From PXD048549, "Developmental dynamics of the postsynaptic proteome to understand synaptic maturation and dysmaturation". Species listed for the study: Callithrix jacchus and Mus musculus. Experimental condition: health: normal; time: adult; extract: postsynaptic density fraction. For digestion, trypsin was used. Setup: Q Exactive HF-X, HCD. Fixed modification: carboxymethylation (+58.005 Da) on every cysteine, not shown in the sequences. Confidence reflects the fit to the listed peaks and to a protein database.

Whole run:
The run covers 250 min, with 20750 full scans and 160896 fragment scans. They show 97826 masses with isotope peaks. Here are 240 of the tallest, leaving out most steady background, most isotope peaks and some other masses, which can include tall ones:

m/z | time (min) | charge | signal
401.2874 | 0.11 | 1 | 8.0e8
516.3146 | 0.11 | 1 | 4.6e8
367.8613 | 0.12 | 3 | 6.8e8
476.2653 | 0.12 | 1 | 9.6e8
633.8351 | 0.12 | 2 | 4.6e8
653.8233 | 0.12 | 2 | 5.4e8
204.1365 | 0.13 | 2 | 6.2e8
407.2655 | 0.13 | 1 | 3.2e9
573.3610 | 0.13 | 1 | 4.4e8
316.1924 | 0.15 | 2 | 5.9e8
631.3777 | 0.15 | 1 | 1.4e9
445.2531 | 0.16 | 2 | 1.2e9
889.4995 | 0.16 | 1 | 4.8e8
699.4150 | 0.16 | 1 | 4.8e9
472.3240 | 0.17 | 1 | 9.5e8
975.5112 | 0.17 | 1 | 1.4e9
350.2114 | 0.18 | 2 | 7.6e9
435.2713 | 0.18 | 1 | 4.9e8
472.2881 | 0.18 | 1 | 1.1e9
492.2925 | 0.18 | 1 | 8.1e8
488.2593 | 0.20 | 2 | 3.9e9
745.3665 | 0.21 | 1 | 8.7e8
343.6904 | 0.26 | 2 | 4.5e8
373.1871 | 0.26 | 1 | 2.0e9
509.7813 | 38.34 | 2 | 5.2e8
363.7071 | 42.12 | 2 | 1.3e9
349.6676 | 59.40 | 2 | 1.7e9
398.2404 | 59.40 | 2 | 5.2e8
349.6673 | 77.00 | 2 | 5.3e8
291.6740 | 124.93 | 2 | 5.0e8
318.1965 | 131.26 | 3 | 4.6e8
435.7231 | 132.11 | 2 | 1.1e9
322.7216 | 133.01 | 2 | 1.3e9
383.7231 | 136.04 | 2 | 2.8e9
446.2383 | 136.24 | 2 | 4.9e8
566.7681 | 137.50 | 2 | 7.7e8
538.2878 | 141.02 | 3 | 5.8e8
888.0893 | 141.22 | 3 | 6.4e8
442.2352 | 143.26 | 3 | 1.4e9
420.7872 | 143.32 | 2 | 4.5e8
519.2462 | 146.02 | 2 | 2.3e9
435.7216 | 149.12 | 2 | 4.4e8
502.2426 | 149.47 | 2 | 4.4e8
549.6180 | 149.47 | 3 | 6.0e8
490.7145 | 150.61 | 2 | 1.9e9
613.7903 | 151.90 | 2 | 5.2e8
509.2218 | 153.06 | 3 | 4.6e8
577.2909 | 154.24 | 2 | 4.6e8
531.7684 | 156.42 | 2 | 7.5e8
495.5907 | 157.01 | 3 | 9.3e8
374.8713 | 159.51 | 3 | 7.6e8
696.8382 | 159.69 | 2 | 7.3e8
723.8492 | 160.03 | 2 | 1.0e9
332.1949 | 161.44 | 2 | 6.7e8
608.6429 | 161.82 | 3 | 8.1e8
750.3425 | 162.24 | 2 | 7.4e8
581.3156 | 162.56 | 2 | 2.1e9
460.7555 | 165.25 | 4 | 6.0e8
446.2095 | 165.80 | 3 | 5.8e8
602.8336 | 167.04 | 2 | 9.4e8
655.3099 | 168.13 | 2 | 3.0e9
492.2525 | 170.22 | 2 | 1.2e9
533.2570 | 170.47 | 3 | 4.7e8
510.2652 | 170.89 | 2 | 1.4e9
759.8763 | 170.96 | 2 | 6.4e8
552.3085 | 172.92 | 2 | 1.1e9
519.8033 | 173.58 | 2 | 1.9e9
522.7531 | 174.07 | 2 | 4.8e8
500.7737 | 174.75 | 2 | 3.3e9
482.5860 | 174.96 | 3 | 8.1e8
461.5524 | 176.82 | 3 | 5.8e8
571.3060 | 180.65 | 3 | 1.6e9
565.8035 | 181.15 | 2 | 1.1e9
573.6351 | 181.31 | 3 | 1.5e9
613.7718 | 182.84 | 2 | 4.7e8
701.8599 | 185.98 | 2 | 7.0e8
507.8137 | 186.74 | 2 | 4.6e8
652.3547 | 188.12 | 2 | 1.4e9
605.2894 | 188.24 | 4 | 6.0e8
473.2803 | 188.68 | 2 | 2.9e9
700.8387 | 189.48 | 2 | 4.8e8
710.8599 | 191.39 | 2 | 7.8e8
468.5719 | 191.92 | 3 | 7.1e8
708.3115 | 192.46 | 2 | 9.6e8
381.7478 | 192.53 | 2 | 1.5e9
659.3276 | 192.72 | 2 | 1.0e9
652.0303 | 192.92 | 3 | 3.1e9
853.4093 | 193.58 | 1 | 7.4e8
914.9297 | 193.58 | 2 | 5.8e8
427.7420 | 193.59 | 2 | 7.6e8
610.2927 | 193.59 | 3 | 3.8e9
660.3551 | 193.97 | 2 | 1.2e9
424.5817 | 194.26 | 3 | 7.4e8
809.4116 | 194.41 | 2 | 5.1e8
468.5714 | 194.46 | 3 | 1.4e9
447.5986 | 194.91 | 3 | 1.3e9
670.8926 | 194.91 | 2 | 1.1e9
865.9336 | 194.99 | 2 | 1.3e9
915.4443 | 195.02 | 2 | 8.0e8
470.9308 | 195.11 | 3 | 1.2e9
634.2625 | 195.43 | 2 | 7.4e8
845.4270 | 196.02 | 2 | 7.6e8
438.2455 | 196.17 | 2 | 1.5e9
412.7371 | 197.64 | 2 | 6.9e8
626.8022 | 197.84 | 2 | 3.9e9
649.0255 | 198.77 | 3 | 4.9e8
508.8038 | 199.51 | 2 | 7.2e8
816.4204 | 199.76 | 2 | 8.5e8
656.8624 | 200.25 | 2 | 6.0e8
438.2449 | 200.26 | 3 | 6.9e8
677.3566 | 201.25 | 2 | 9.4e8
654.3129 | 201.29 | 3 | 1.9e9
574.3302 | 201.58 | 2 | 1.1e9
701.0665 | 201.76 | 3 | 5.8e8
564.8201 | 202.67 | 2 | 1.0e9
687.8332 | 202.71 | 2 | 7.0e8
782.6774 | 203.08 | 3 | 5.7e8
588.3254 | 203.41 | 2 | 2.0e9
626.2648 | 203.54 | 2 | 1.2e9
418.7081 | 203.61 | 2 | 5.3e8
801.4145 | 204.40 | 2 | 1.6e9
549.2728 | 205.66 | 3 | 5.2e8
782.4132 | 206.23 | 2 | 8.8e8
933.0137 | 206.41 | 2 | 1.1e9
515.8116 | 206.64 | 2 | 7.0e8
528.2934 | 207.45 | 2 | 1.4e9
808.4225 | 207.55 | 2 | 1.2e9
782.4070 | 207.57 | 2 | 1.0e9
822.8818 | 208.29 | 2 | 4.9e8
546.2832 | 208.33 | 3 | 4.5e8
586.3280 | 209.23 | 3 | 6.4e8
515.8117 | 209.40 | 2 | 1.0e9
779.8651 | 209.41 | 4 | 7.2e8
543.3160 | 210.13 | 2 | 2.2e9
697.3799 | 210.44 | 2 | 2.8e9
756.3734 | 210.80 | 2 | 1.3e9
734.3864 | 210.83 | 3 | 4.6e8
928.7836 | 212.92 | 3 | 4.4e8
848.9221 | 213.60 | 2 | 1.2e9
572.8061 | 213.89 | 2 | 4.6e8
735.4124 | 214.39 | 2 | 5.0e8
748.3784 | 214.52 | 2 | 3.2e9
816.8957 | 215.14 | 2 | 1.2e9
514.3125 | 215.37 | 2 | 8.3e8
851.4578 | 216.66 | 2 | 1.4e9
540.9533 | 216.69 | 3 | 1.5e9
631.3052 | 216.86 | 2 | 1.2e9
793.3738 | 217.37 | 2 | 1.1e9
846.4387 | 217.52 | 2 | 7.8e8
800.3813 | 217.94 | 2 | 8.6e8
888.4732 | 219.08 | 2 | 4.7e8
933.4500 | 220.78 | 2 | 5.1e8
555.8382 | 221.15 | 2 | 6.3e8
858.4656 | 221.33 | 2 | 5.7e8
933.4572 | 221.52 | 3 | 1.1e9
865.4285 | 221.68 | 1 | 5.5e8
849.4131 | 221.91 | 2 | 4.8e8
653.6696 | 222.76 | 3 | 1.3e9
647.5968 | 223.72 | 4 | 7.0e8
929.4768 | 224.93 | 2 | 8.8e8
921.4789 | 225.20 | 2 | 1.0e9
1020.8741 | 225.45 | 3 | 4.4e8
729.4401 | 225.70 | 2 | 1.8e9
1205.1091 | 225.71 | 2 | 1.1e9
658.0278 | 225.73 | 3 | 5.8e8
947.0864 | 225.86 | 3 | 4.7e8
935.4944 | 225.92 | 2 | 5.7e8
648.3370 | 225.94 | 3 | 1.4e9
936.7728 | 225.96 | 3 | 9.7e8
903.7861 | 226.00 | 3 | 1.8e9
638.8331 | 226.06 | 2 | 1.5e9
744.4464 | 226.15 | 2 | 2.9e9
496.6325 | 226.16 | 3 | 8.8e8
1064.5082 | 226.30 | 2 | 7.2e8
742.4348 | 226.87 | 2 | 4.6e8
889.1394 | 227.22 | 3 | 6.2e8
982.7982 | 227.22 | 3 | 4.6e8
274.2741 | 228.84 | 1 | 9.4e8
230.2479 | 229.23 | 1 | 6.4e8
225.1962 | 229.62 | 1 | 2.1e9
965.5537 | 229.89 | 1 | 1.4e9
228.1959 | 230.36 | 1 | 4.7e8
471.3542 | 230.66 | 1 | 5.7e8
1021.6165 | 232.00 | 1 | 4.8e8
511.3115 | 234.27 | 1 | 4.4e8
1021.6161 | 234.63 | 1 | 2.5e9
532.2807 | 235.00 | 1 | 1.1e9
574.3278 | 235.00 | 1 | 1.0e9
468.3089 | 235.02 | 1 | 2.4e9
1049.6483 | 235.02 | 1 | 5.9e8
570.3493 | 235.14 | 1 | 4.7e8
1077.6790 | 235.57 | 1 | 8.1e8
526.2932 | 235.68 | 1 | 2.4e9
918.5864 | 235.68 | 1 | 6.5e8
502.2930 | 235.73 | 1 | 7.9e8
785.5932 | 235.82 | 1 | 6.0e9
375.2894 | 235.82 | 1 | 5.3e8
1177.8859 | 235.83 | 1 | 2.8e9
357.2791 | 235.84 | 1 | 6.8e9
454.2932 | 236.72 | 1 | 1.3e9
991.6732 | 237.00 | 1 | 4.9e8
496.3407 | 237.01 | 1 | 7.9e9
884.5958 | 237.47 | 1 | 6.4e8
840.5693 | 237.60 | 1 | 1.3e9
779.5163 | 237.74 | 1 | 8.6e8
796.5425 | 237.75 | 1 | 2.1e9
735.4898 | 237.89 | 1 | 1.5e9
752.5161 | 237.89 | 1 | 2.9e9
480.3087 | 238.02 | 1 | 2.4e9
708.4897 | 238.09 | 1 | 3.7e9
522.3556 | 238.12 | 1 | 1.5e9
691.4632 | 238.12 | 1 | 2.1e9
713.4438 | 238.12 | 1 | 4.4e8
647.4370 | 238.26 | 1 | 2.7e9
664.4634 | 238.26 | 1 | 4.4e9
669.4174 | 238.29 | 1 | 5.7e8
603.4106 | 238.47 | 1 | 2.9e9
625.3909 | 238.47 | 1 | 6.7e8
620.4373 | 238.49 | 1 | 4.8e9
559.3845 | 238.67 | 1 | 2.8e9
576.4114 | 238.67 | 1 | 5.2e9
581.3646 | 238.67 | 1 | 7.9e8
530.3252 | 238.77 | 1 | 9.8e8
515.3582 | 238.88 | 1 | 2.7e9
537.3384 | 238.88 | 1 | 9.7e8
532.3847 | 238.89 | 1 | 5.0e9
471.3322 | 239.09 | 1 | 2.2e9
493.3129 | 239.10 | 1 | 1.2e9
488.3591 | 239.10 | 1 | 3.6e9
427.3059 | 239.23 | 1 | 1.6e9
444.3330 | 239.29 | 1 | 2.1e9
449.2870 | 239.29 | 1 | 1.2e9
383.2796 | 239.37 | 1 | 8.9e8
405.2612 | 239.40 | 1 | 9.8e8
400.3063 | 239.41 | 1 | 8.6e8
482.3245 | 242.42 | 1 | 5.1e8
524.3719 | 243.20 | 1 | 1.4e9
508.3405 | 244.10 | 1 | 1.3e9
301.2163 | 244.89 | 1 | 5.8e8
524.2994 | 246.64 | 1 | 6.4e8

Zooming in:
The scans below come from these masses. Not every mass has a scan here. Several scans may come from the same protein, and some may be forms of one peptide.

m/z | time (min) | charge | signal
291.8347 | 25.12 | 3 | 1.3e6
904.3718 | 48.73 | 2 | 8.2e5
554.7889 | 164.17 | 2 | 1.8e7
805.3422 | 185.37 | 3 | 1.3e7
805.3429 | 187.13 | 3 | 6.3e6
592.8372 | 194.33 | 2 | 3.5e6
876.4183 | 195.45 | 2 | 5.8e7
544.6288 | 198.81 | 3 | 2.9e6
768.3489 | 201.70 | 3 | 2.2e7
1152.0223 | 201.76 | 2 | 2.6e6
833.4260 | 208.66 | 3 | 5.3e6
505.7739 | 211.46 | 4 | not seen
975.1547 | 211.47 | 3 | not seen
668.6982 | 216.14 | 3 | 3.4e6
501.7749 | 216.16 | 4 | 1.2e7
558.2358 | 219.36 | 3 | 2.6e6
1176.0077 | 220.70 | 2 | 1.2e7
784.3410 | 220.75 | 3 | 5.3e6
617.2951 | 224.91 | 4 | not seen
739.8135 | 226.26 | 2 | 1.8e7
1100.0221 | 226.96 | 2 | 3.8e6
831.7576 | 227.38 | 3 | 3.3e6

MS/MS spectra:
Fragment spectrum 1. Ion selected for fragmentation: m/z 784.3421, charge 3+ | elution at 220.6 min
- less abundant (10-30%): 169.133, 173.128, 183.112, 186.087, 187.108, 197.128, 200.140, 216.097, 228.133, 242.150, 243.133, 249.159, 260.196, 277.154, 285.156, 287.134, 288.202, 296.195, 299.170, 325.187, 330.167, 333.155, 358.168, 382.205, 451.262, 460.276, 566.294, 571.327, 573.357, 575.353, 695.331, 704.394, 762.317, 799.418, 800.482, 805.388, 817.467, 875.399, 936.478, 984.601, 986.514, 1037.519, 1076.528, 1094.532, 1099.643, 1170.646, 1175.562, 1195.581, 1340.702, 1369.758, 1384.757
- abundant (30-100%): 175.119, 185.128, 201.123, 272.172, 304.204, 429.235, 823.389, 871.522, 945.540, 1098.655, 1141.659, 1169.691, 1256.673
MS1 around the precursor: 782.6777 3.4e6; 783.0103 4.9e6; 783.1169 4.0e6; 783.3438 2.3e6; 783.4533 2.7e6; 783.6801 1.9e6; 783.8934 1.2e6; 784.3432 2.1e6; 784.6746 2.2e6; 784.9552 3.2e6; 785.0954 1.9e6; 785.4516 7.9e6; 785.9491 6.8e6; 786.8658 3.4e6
Likeliest peptide: NAFACFDEEATGTIQEDYLR (very strong, 99%)
Fragment matches:
175.119 → y1
288.202 → y2
451.262 → y3
566.294 → y4
695.331 → y5
823.389 → y6
936.478 → y7
1037.519 → y8
1094.532 → y9
1195.581 → y10
186.087 → b2
333.155 → b3
805.388 → y6-H2O
1076.528 → y9-H2O

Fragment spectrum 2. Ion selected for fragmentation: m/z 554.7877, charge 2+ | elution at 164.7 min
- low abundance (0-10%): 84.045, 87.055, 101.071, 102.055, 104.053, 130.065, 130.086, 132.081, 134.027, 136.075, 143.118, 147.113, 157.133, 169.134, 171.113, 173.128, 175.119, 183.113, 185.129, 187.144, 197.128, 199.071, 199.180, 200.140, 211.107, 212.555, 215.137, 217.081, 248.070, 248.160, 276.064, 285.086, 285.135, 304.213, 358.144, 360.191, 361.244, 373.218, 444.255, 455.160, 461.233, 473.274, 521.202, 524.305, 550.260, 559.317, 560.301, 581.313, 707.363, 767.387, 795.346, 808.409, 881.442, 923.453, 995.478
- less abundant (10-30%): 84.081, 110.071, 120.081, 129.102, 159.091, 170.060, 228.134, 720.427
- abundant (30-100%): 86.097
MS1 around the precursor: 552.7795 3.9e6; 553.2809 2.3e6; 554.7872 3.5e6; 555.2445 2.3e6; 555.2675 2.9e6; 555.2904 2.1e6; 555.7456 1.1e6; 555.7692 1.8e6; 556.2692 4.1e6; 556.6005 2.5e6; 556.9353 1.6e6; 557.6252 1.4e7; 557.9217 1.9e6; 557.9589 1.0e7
Likeliest peptide: INCPVYITK (very strong, 99%)
Fragment matches:
147.113 → y1
248.160 → y2
361.244 → y3
524.305 → y4
720.427 → y6
881.442 → y7
995.478 → y8
228.134 → b2
129.102 → y1-H2O
130.086 → y1-NH3
211.107 → b2-NH3
200.140 → a2
169.134 → internal PV-CO
187.144 → internal IT-CO
197.128 → internal PV
215.137 → internal IT
248.070 → internal NC-CO
276.064 → internal NC
358.144 → internal CPV
360.191 → internal PVY
473.274 → internal PVYI
521.202 → internal CPVY
84.081 → immonium K-NH3
86.097 → immonium L/I
87.055 → immonium N
136.075 → immonium Y

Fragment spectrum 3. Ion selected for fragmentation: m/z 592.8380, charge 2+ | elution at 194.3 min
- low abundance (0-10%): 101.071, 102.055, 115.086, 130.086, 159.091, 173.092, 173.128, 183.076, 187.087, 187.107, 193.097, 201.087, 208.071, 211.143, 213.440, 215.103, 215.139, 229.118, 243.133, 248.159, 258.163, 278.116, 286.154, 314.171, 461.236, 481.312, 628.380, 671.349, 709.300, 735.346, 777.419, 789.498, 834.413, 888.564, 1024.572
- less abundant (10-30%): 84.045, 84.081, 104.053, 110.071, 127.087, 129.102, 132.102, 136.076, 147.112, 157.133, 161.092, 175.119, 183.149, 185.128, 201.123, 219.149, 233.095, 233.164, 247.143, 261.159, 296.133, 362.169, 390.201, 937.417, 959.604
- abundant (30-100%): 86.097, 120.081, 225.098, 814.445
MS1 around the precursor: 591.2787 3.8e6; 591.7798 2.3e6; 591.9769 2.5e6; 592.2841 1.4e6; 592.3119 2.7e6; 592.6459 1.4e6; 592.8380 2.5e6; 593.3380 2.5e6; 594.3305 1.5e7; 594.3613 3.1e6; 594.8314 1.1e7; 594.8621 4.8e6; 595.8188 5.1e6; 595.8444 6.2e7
Likeliest peptide: KGPVVFGEPIAA (moderate, 65%)
Fragment matches:
161.092 → y2
481.312 → b5
628.380 → b6
814.445 → b8
1024.572 → b10
84.045 → immonium E-H2O
84.081 → immonium K-NH3
86.097 → immonium L/I
102.055 → immonium E
120.081 → immonium F

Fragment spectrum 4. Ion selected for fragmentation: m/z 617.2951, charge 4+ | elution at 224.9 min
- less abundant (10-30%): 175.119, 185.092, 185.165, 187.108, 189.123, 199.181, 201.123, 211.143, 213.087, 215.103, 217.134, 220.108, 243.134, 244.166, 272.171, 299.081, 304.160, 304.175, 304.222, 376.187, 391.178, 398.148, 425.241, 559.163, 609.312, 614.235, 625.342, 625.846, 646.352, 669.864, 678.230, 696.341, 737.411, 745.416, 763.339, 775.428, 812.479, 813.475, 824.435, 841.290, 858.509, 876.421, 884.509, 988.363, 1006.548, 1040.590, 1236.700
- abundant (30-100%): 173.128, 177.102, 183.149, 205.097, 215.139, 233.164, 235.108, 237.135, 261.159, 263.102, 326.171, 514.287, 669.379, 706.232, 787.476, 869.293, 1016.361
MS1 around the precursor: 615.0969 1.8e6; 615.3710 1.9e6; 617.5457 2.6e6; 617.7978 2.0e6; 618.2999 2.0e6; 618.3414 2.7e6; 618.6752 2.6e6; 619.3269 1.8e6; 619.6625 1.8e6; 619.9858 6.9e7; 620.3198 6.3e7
Likeliest peptide: VHCCFYFISPFGHGLKPLDVA (very strong, 99%)
Fragment matches:
189.123 → y2
514.287 → y5
812.479 → y8
625.846 → y12^2+
237.135 → b2
398.148 → b3
559.163 → b4
706.232 → b5
869.293 → b6
1016.361 → b7
988.363 → a7
326.171 → internal PLD
425.241 → internal PLDV
609.312 → internal PFGHGL

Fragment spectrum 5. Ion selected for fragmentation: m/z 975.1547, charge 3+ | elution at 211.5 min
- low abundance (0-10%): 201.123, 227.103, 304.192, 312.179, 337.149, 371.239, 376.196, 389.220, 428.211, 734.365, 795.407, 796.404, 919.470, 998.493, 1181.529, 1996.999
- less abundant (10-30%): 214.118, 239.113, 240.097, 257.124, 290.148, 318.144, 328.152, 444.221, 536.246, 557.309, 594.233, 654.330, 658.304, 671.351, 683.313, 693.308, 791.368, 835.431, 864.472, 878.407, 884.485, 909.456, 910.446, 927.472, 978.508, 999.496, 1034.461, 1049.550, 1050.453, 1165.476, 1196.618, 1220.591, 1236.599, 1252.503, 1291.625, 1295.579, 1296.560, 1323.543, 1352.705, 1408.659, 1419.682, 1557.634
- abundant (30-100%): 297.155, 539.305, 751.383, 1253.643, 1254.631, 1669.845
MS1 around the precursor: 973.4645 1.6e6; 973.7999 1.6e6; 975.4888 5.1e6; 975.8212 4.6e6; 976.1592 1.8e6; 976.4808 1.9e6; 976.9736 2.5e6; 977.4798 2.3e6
Likeliest peptide: QQPAQFINPETPGYVGFANLPN[+0.9840]QVHR (strong, 95%)
Fragment matches:
312.179 → y2
539.305 → y4
654.330 → y5
751.383 → y6
376.196 → y6^2+
864.472 → y7
978.508 → y8
1049.550 → y9
1196.618 → y10
1253.643 → y11
1352.705 → y12
1669.845 → y15
835.431 → y15^2+
1996.999 → y18
257.124 → b2
927.472 → b8
1254.631 → b11
734.365 → y6-NH3
239.113 → b2-H2O
240.097 → b2-NH3
337.149 → b3-NH3
536.246 → b5-NH3
683.313 → b6-NH3
795.407 → b7-H2O
796.404 → b7-NH3
909.456 → b8-H2O
910.446 → b8-NH3
1236.599 → b11-H2O
227.103 → internal PE
297.155 → internal QPA
318.144 → internal PGY
328.152 → internal PET
389.220 → internal QFI
557.309 → internal PAQFI
671.351 → internal PAQFIN

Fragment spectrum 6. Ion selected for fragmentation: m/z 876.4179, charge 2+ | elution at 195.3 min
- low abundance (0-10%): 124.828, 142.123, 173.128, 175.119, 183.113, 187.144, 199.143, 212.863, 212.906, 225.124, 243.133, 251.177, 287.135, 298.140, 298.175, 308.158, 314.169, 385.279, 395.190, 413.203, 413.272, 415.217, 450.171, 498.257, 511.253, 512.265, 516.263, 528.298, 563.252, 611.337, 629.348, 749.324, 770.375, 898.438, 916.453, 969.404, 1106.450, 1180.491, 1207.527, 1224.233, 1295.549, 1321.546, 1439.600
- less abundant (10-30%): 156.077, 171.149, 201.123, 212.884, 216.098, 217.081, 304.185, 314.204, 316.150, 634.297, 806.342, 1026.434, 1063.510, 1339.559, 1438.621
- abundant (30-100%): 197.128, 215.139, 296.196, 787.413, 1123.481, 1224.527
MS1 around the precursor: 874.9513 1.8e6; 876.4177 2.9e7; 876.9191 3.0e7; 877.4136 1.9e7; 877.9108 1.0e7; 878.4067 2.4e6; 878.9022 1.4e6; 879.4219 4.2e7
Likeliest peptide: LTVVDTPGYGDAINCR (very strong, 99%)
Fragment matches:
175.119 → y1
450.171 → y3
563.252 → y4
634.297 → y5
749.324 → y6
806.342 → y7
969.404 → y8
1026.434 → y9
1123.481 → y10
1224.527 → y11
1339.559 → y12
1438.621 → y13
215.139 → b2
314.204 → b3
413.272 → b4
528.298 → b5
629.348 → b6
1106.450 → y10-NH3
1321.546 → y12-H2O
197.128 → b2-H2O
296.196 → b3-H2O
611.337 → b6-H2O
187.144 → a2
385.279 → a4
171.149 → internal VV-CO
173.128 → internal TV-CO
183.113 → internal TV-H2O
199.143 → internal VV
201.123 → internal TV
217.081 → internal DT
298.140 → internal VDT-H2O
314.169 → internal VVD
316.150 → internal VDT
413.203 → internal VDTP
415.217 → internal TVVD

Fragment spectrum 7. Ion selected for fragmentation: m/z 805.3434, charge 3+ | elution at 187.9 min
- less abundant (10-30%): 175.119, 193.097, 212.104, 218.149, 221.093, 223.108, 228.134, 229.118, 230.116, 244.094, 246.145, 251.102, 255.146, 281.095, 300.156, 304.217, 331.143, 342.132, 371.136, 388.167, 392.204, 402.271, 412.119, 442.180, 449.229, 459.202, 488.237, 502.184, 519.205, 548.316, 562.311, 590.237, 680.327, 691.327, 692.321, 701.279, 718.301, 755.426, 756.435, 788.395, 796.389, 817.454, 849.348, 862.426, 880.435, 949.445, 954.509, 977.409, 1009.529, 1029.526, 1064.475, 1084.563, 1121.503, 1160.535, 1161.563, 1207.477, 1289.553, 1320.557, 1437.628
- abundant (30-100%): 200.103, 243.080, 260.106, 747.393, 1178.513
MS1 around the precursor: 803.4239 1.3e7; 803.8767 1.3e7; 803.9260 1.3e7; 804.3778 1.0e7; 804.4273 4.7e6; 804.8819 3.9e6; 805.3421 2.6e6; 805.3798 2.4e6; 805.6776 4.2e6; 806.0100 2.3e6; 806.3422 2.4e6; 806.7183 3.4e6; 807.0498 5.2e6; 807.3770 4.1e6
Likeliest peptide: MQAQMQMQMQGGDSDGGALGHHV (very strong, 99%)
Fragment matches:
255.146 → y2
392.204 → y3
449.229 → y4
562.311 → y5
747.393 → y8
862.426 → y9
949.445 → y10
1064.475 → y11
1121.503 → y12
1178.513 → y13
1437.628 → y15
260.106 → b2
331.143 → b3
459.202 → b4
590.237 → b5
718.301 → b6
849.348 → b7
977.409 → b8
1289.553 → y14-NH3
243.080 → b2-NH3
442.180 → b4-NH3
701.279 → b6-NH3
200.103 → internal QA
388.167 → internal QMQ
519.205 → internal QMQM

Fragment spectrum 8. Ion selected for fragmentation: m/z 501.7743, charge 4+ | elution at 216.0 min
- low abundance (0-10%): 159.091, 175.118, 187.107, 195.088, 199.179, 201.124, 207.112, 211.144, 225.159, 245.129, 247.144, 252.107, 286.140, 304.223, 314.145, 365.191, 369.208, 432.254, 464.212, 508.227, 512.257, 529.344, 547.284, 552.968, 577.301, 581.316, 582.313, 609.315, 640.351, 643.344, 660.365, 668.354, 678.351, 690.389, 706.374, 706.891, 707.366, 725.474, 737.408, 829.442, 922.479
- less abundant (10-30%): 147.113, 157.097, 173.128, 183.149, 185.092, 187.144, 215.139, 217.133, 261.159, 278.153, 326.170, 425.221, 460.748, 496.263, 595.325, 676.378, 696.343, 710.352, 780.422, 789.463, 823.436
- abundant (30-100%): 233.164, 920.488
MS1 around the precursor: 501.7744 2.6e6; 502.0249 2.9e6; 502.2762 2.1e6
Likeliest peptide: FISPFGHGLKPLDVAFMK (very strong, 99%)
Fragment matches:
147.113 → y1
278.153 → y2
425.221 → y3
595.325 → y5
710.352 → y6
823.436 → y7
920.488 → y8
460.748 → y8^2+
706.891 → y13^2+
780.422 → y14^2+
552.968 → y15^3+
261.159 → b2
233.164 → a2
157.097 → internal SP-CO
173.128 → internal IS-CO
183.149 → internal PL-CO
185.092 → internal SP
195.088 → internal GH
201.124 → internal IS
211.144 → internal PL
217.133 → internal PF-CO
245.129 → internal PF
252.107 → internal GHG
286.140 → internal DVA
326.170 → internal PLD
365.191 → internal GHGL
609.315 → internal PFGHGL
643.344 → internal PLDVAF

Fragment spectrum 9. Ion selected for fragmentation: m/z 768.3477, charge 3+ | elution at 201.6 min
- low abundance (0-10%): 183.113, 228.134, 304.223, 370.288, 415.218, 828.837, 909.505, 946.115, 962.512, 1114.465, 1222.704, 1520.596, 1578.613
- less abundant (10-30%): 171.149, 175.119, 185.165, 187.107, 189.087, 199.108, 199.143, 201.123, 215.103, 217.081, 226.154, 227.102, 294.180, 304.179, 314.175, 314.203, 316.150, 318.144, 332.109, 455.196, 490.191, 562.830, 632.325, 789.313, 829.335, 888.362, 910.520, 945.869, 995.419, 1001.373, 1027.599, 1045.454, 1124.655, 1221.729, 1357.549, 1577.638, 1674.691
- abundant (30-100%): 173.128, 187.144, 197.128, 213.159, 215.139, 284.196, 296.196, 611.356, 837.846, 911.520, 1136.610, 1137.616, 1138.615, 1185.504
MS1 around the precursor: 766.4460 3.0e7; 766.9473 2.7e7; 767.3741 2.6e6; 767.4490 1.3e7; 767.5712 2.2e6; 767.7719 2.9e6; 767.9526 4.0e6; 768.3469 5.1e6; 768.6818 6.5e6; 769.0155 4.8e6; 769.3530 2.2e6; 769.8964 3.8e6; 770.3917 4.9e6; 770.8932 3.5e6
Compared with scan 6, the neutral mass is about 551.20 Da heavier. Shared peaks include that scan's b2 and b3. Moved by the same mass: scan 6's y3 to 1001.373 (y7 here), y4 to 1114.465 (y8 here), y5 to 1185.504 (y9 here), y7 to 1357.549 (y11 here), y8 to 1520.596 (y12 here).
Likeliest peptide: LTVVDTPGYGDAINCRDCFK (very strong, 99%)
Fragment matches:
294.180 → y2
455.196 → y3
1001.373 → y7
1114.465 → y8
1185.504 → y9
1357.549 → y11
1520.596 → y12
1577.638 → y13
789.313 → y13^2+
1674.691 → y14
837.846 → y14^2+
888.362 → y15^2+
945.869 → y16^2+
995.419 → y17^2+
215.139 → b2
314.203 → b3
828.837 → y14-H2O^2+
829.335 → y14-NH3^2+
197.128 → b2-H2O
296.196 → b3-H2O
187.144 → a2
316.150 → internal VDT
318.144 → internal PGY
415.218 → internal TVVD
490.191 → internal PGYGD

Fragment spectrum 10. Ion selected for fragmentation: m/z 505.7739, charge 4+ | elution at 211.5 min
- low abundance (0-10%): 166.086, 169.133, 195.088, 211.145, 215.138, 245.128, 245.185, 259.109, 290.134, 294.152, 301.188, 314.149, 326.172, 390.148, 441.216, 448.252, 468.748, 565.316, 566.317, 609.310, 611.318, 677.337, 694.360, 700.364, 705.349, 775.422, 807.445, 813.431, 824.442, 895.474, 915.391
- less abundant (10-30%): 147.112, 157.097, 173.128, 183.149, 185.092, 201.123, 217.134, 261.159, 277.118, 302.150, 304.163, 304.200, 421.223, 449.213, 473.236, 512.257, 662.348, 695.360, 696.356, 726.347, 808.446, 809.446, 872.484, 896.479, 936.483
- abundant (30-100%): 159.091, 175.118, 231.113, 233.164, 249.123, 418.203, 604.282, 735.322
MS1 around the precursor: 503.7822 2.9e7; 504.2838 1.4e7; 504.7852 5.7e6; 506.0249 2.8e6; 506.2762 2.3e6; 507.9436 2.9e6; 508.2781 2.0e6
Compared with scan 8, the neutral mass is about 16.00 Da heavier. Recurring here: scan 8's b2 and y1. Shifted by that mass, divided by the ion's charge: scan 8's y3 to 441.216, y5 to 611.318, y6 to 726.347, y8 to 936.483, y8^2+ to 468.748.
Likeliest peptide: FISPFGHGLKPLDVAFM[+15.9949]K (strong, 90%)
Fragment matches:
147.112 → y1
441.216 → y3
512.257 → y4
611.318 → y5
726.347 → y6
936.483 → y8
468.748 → y8^2+
261.159 → b2
277.118 → y2-NH3
448.252 → y4-CH4SO
662.348 → y6-CH4SO
872.484 → y8-CH4SO
233.164 → a2

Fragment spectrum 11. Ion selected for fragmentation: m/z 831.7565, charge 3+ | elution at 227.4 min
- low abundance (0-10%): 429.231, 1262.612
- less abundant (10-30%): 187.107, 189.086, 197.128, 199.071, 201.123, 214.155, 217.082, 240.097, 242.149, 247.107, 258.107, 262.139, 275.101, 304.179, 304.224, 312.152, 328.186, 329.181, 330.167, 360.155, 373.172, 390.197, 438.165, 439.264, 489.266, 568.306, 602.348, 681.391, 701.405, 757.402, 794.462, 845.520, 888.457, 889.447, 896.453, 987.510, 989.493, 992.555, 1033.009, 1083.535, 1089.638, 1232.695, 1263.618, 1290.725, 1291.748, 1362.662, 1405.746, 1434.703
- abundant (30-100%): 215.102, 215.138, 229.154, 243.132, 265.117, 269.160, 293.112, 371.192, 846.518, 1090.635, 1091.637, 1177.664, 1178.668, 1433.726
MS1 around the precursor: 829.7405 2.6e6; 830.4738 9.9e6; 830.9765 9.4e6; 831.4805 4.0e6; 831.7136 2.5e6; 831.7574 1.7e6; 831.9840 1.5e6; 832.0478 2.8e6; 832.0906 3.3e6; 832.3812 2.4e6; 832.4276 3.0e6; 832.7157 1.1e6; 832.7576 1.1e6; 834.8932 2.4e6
Likeliest peptide: VDITSWYDGVREELEVLVQDK (very strong, 99%)
Fragment matches:
262.139 → y2
390.197 → y3
489.266 → y4
602.348 → y5
757.402 → y13^2+
896.453 → y15^2+
989.493 → y16^2+
1033.009 → y17^2+
1083.535 → y18^2+
215.102 → b2
328.186 → b3
429.231 → b4
373.172 → y3-NH3
187.107 → a2

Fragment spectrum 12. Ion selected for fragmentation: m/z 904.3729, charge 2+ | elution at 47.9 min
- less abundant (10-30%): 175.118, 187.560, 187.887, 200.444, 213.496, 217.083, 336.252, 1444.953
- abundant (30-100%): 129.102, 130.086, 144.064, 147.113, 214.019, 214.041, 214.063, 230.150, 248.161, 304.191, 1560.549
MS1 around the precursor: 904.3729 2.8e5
Likeliest peptide: no peptide assigned

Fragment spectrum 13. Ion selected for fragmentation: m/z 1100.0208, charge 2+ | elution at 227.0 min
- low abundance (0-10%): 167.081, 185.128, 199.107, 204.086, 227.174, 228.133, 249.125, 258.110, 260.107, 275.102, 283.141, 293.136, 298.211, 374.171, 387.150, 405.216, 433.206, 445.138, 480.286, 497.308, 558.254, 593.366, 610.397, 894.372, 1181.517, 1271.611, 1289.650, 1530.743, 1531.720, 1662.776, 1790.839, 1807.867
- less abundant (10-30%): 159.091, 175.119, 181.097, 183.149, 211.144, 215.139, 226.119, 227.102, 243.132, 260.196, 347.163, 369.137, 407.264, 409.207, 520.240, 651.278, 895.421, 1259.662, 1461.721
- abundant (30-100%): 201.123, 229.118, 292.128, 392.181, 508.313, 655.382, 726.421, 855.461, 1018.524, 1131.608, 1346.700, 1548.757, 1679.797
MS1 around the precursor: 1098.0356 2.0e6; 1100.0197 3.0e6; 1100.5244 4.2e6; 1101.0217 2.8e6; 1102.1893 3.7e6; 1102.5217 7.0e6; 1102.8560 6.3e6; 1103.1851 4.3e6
Likeliest peptide: DLYQMSDSQLYEAFTFLK (very strong, 99%)
Fragment matches:
260.196 → y2
407.264 → y3
508.313 → y4
655.382 → y5
726.421 → y6
855.461 → y7
1018.524 → y8
1131.608 → y9
1259.662 → y10
1346.700 → y11
1461.721 → y12
1548.757 → y13
1679.797 → y14
1807.867 → y15
229.118 → b2
392.181 → b3
520.240 → b4
651.278 → b5
1181.517 → b10
1530.743 → y13-H2O
1531.720 → y13-NH3
1662.776 → y14-NH3
1790.839 → y15-NH3
895.421 → y15-H2O^2+
374.171 → b3-H2O
201.123 → a2
249.125 → internal FT
260.107 → internal QM
292.128 → internal YQ
405.216 → internal LYQ

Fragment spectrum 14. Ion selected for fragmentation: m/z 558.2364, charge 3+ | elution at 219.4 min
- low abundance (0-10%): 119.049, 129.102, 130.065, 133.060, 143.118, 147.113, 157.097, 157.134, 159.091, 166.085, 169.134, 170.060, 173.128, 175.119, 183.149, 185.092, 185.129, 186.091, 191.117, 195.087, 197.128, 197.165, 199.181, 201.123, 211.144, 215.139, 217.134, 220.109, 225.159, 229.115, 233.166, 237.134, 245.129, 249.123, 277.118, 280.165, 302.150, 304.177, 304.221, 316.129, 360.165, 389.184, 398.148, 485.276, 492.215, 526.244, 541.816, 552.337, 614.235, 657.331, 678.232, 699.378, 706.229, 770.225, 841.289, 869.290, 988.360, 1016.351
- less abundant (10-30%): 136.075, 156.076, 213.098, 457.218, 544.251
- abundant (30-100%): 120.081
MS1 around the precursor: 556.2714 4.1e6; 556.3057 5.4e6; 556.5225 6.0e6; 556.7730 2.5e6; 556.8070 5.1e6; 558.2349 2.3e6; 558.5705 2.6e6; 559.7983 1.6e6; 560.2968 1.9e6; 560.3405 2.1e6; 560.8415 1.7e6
Relative to scan 4, this peptide measures about 793.46 Da lighter. The peaks in common include that scan's b2, b3, b5, b6 and b7. Shifted by that mass, divided by the ion's charge: scan 4's y12^2+ to 229.115 (y4^2+ here).
Likeliest peptide: VHCCFYFISPFGH (very strong, 99%)
Fragment matches:
156.076 → y1
213.098 → y2
360.165 → y3
457.218 → y4
229.115 → y4^2+
544.251 → y5
657.331 → y6
237.134 → b2
398.148 → b3
706.229 → b5
869.290 → b6
1016.351 → b7
195.087 → y2-H2O
526.244 → y5-H2O
678.232 → a5
988.360 → a7
157.097 → internal SP-CO
173.128 → internal IS-CO
185.092 → internal SP
201.123 → internal IS
217.134 → internal PF-CO
245.129 → internal PF
302.150 → internal PFG
120.081 → immonium F
136.075 → immonium Y

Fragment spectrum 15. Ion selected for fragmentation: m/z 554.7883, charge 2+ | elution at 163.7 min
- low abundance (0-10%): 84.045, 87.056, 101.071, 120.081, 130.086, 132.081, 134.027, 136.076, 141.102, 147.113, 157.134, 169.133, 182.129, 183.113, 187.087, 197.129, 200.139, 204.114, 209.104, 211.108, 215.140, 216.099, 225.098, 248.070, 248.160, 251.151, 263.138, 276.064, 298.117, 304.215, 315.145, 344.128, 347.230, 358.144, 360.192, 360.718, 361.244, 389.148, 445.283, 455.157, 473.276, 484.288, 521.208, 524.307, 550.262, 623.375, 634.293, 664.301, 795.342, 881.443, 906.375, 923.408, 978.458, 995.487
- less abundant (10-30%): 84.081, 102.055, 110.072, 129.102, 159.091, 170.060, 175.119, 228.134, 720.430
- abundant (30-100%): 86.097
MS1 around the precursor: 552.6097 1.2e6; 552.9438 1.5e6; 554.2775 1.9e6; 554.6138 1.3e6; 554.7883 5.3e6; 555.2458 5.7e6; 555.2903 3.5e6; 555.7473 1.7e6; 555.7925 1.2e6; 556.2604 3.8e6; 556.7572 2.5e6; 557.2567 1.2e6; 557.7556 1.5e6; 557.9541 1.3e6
Same precursor as scan 2. The peaks in common include scan 2's b2, y1, y2, y3, y4, y6, y7 and y8.
Likeliest peptide: INCPVYITK (very strong, 99%)
Fragment matches:
147.113 → y1
248.160 → y2
361.244 → y3
524.307 → y4
623.375 → y5
720.430 → y6
360.718 → y6^2+
881.443 → y7
995.487 → y8
228.134 → b2
389.148 → b3
129.102 → y1-H2O
130.086 → y1-NH3
978.458 → y8-NH3
211.108 → b2-NH3
200.139 → a2
169.133 → internal PV-CO
197.129 → internal PV
215.140 → internal IT
248.070 → internal NC-CO
263.138 → internal VY
276.064 → internal NC
358.144 → internal CPV
360.192 → internal PVY
473.276 → internal PVYI
521.208 → internal CPVY
84.081 → immonium K-NH3
86.097 → immonium L/I
87.056 → immonium N
136.076 → immonium Y

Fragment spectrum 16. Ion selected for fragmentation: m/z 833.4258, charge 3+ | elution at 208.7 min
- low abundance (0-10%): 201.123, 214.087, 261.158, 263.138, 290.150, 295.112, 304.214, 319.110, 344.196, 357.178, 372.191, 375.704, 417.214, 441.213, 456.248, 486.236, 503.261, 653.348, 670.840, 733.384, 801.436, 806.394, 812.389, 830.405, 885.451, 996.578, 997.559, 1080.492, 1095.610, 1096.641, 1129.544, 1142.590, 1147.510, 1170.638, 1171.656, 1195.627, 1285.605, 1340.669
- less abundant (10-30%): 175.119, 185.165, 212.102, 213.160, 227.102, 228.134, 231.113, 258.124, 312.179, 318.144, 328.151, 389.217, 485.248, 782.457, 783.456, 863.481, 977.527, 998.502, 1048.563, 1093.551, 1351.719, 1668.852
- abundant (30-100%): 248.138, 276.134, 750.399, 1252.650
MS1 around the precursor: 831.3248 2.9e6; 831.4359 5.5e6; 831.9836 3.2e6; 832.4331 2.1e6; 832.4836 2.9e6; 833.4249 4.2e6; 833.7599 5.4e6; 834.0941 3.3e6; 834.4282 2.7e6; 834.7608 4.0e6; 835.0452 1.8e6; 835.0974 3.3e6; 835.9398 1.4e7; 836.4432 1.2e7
Likeliest peptide: QFINPETPGYVGFANLPNQVHR (very strong, 99%)
Fragment matches:
175.119 → y1
312.179 → y2
653.348 → y5
750.399 → y6
375.704 → y6^2+
863.481 → y7
977.527 → y8
1048.563 → y9
1195.627 → y10
1252.650 → y11
1351.719 → y12
1668.852 → y15
885.451 → y16^2+
998.502 → y18^2+
276.134 → b2
389.217 → b3
503.261 → b4
830.405 → b7
258.124 → b2-H2O
372.191 → b3-NH3
485.248 → b4-H2O
486.236 → b4-NH3
812.389 → b7-H2O
248.138 → a2
212.102 → internal NP
227.102 → internal PE
228.134 → internal IN
261.158 → internal FI
263.138 → internal YV
318.144 → internal PGY
328.151 → internal PET
417.214 → internal PGYV

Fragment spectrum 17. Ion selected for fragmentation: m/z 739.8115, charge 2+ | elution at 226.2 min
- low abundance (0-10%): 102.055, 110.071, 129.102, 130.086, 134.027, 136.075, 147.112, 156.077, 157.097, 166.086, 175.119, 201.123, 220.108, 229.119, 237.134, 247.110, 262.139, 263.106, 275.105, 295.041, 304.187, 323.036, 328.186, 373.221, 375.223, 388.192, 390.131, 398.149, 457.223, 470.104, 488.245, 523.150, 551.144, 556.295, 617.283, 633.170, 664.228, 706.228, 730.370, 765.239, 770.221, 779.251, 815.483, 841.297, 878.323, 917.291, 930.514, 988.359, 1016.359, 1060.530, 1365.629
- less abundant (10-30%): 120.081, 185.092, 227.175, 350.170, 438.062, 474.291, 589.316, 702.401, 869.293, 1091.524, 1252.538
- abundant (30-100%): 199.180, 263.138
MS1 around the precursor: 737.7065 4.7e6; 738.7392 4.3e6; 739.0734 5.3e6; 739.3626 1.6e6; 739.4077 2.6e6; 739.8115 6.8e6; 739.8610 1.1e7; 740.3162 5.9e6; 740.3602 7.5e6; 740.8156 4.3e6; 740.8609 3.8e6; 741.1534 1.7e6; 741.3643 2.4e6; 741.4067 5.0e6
Against scan 14, the neutral mass is about 194.08 Da lighter. The peaks in common include that scan's b2, b3, b5, b6 and b7. Moved by the same mass: that scan's y3 to 166.086 (y1 here), y4 to 263.138 (y2 here), y5 to 350.170 (y3 here).
Likeliest peptide: VHCCFYFISPF (very strong, 99%)
Fragment matches:
166.086 → y1
263.138 → y2
350.170 → y3
237.134 → b2
398.149 → b3
706.228 → b5
869.293 → b6
1016.359 → b7
841.297 → a6
470.104 → internal CCF
633.170 → internal CCFY
110.071 → immonium H
120.081 → immonium F
136.075 → immonium Y

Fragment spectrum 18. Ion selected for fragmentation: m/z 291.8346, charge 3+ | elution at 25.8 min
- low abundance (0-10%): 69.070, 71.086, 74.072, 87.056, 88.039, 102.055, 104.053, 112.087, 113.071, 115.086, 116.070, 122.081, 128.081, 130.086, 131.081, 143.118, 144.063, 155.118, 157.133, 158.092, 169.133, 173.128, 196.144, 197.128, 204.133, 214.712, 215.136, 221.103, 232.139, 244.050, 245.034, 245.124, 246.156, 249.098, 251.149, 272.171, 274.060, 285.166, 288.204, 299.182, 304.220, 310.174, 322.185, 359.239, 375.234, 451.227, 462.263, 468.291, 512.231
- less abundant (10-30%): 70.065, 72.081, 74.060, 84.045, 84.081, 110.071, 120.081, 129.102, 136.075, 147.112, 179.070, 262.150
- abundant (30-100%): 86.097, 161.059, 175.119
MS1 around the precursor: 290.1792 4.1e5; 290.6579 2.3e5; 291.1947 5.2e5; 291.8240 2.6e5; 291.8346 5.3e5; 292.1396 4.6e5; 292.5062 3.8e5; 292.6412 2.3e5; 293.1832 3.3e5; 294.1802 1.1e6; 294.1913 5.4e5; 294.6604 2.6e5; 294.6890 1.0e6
Likeliest peptide: KGGKPGSSR (weak, 60%)
Fragment matches:
175.119 → y1
262.150 → y2
468.291 → b5
158.092 → y1-NH3
245.124 → y2-NH3
113.071 → b3-H2O^2+
70.065 → immonium P
84.081 → immonium K-NH3
112.087 → immonium R-NH3

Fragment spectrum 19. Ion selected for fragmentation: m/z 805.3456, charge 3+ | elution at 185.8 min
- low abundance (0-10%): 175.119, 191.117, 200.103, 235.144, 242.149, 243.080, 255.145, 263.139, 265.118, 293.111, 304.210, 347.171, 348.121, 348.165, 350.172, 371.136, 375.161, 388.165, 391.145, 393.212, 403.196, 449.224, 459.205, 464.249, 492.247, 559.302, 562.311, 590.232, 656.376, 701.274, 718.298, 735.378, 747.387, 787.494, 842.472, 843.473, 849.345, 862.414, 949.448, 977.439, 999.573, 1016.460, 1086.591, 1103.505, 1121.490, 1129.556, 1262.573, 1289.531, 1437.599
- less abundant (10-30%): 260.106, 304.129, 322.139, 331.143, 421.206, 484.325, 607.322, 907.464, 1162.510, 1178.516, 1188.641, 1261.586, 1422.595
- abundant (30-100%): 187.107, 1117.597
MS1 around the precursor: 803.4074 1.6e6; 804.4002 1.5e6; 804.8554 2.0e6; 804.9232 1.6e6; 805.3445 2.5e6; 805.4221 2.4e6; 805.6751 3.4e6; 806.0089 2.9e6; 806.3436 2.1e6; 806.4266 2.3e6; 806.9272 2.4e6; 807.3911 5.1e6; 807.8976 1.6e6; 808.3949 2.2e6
The same precursor as scan 7, but 2 min earlier. Recurring here: that scan's y4, y5, y8, y9, y10, y12, y13 and y15.
Likeliest peptide: MQAQMQMQMQGGDSDGGALGHHV (very strong, 99%)
Fragment matches:
255.145 → y2
449.224 → y4
562.311 → y5
747.387 → y8
862.414 → y9
949.448 → y10
1121.490 → y12
1178.516 → y13
1437.599 → y15
260.106 → b2
331.143 → b3
459.205 → b4
718.298 → b6
849.345 → b7
243.080 → b2-NH3
701.274 → b6-NH3
242.149 → internal GAL
388.165 → internal QMQ
391.145 → internal MQM

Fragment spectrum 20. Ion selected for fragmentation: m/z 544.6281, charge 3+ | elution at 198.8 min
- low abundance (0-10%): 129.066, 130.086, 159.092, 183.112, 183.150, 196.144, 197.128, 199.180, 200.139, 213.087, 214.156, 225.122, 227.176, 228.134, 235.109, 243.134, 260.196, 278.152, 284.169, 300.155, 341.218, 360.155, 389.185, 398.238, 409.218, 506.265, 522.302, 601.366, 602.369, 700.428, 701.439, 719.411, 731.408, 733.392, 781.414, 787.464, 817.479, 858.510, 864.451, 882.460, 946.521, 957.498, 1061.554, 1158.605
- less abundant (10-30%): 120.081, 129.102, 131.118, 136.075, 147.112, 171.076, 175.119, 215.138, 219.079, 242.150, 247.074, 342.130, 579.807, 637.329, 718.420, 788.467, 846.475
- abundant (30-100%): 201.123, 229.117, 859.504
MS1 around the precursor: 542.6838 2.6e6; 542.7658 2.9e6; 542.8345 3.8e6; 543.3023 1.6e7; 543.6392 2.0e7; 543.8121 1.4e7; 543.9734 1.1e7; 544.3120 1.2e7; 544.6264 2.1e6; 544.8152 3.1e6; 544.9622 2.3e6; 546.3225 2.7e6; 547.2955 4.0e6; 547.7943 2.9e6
Likeliest peptide: LRPIDADTIDIYAR (strong, 90%)
Fragment matches:
175.119 → y1
409.218 → y3
522.302 → y4
637.329 → y5
781.414 → b7
882.460 → b8
733.392 → y6-NH3
864.451 → b8-H2O
136.075 → immonium Y

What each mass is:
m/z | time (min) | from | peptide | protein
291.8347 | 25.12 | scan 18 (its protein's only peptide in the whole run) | KGGKPGSSR (uncertain) | FRMPD3, if the peptide is right (rests on one peptide)
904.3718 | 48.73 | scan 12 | not assigned | -
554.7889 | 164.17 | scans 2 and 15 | INCPVYITK | CRMP1
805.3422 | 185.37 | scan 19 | MQAQMQMQMQGGDSDGGALGHHV | SEPTIN2
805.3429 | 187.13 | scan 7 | MQAQMQMQMQGGDSDGGALGHHV | SEPTIN2
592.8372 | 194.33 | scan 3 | KGPVVFGEPIAA (uncertain) | CRMP1, if the peptide is right
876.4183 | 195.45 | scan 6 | LTVVDTPGYGDAINCR | SEPTIN2
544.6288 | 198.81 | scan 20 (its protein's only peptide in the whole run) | LRPIDADTIDIYAR | GABRD (rests on one peptide)
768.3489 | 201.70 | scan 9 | LTVVDTPGYGDAINCRDCFK | SEPTIN2
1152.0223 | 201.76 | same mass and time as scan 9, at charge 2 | LTVVDTPGYGDAINCRDCFK | SEPTIN2
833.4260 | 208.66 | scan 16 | QFINPETPGYVGFANLPNQVHR | SEPTIN2
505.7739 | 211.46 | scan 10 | FISPFGHGLKPLDVAFM[+15.9949]K | SEPTIN2
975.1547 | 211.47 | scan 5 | QQPAQFINPETPGYVGFANLPN[+0.9840]QVHR | SEPTIN2
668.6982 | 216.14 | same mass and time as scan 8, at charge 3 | FISPFGHGLKPLDVAFMK | SEPTIN2
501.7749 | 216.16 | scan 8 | FISPFGHGLKPLDVAFMK | SEPTIN2
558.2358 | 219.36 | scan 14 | VHCCFYFISPFGH | SEPTIN2
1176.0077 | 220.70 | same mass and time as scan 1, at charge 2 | NAFACFDEEATGTIQEDYLR | Myl12b
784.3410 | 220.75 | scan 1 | NAFACFDEEATGTIQEDYLR | Myl12b
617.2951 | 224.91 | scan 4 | VHCCFYFISPFGHGLKPLDVA | SEPTIN2
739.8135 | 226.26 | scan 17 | VHCCFYFISPF | SEPTIN2
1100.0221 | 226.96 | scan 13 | DLYQMSDSQLYEAFTFLK | CRMP1
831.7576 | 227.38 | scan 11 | VDITSWYDGVREELEVLVQDK | CRMP1

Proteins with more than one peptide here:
- Scans 2, 11, 13 and 15: 3 peptides of Dihydropyrimidinase-related protein 1 (CRMP1, A0A2R8MRI9). These scans cover residues 253-273, 286-303 and 360-368 of its 686 residues. Scan 3 may belong here too.
- Scans 4, 5, 6, 7, 8, 9, 10, 14, 16, 17 and 19: 9 peptides of Septin (SEPTIN2, F7IKJ5). These scans cover residues 32-57, 125-144, 174-197 and 367-389 of its 389 residues.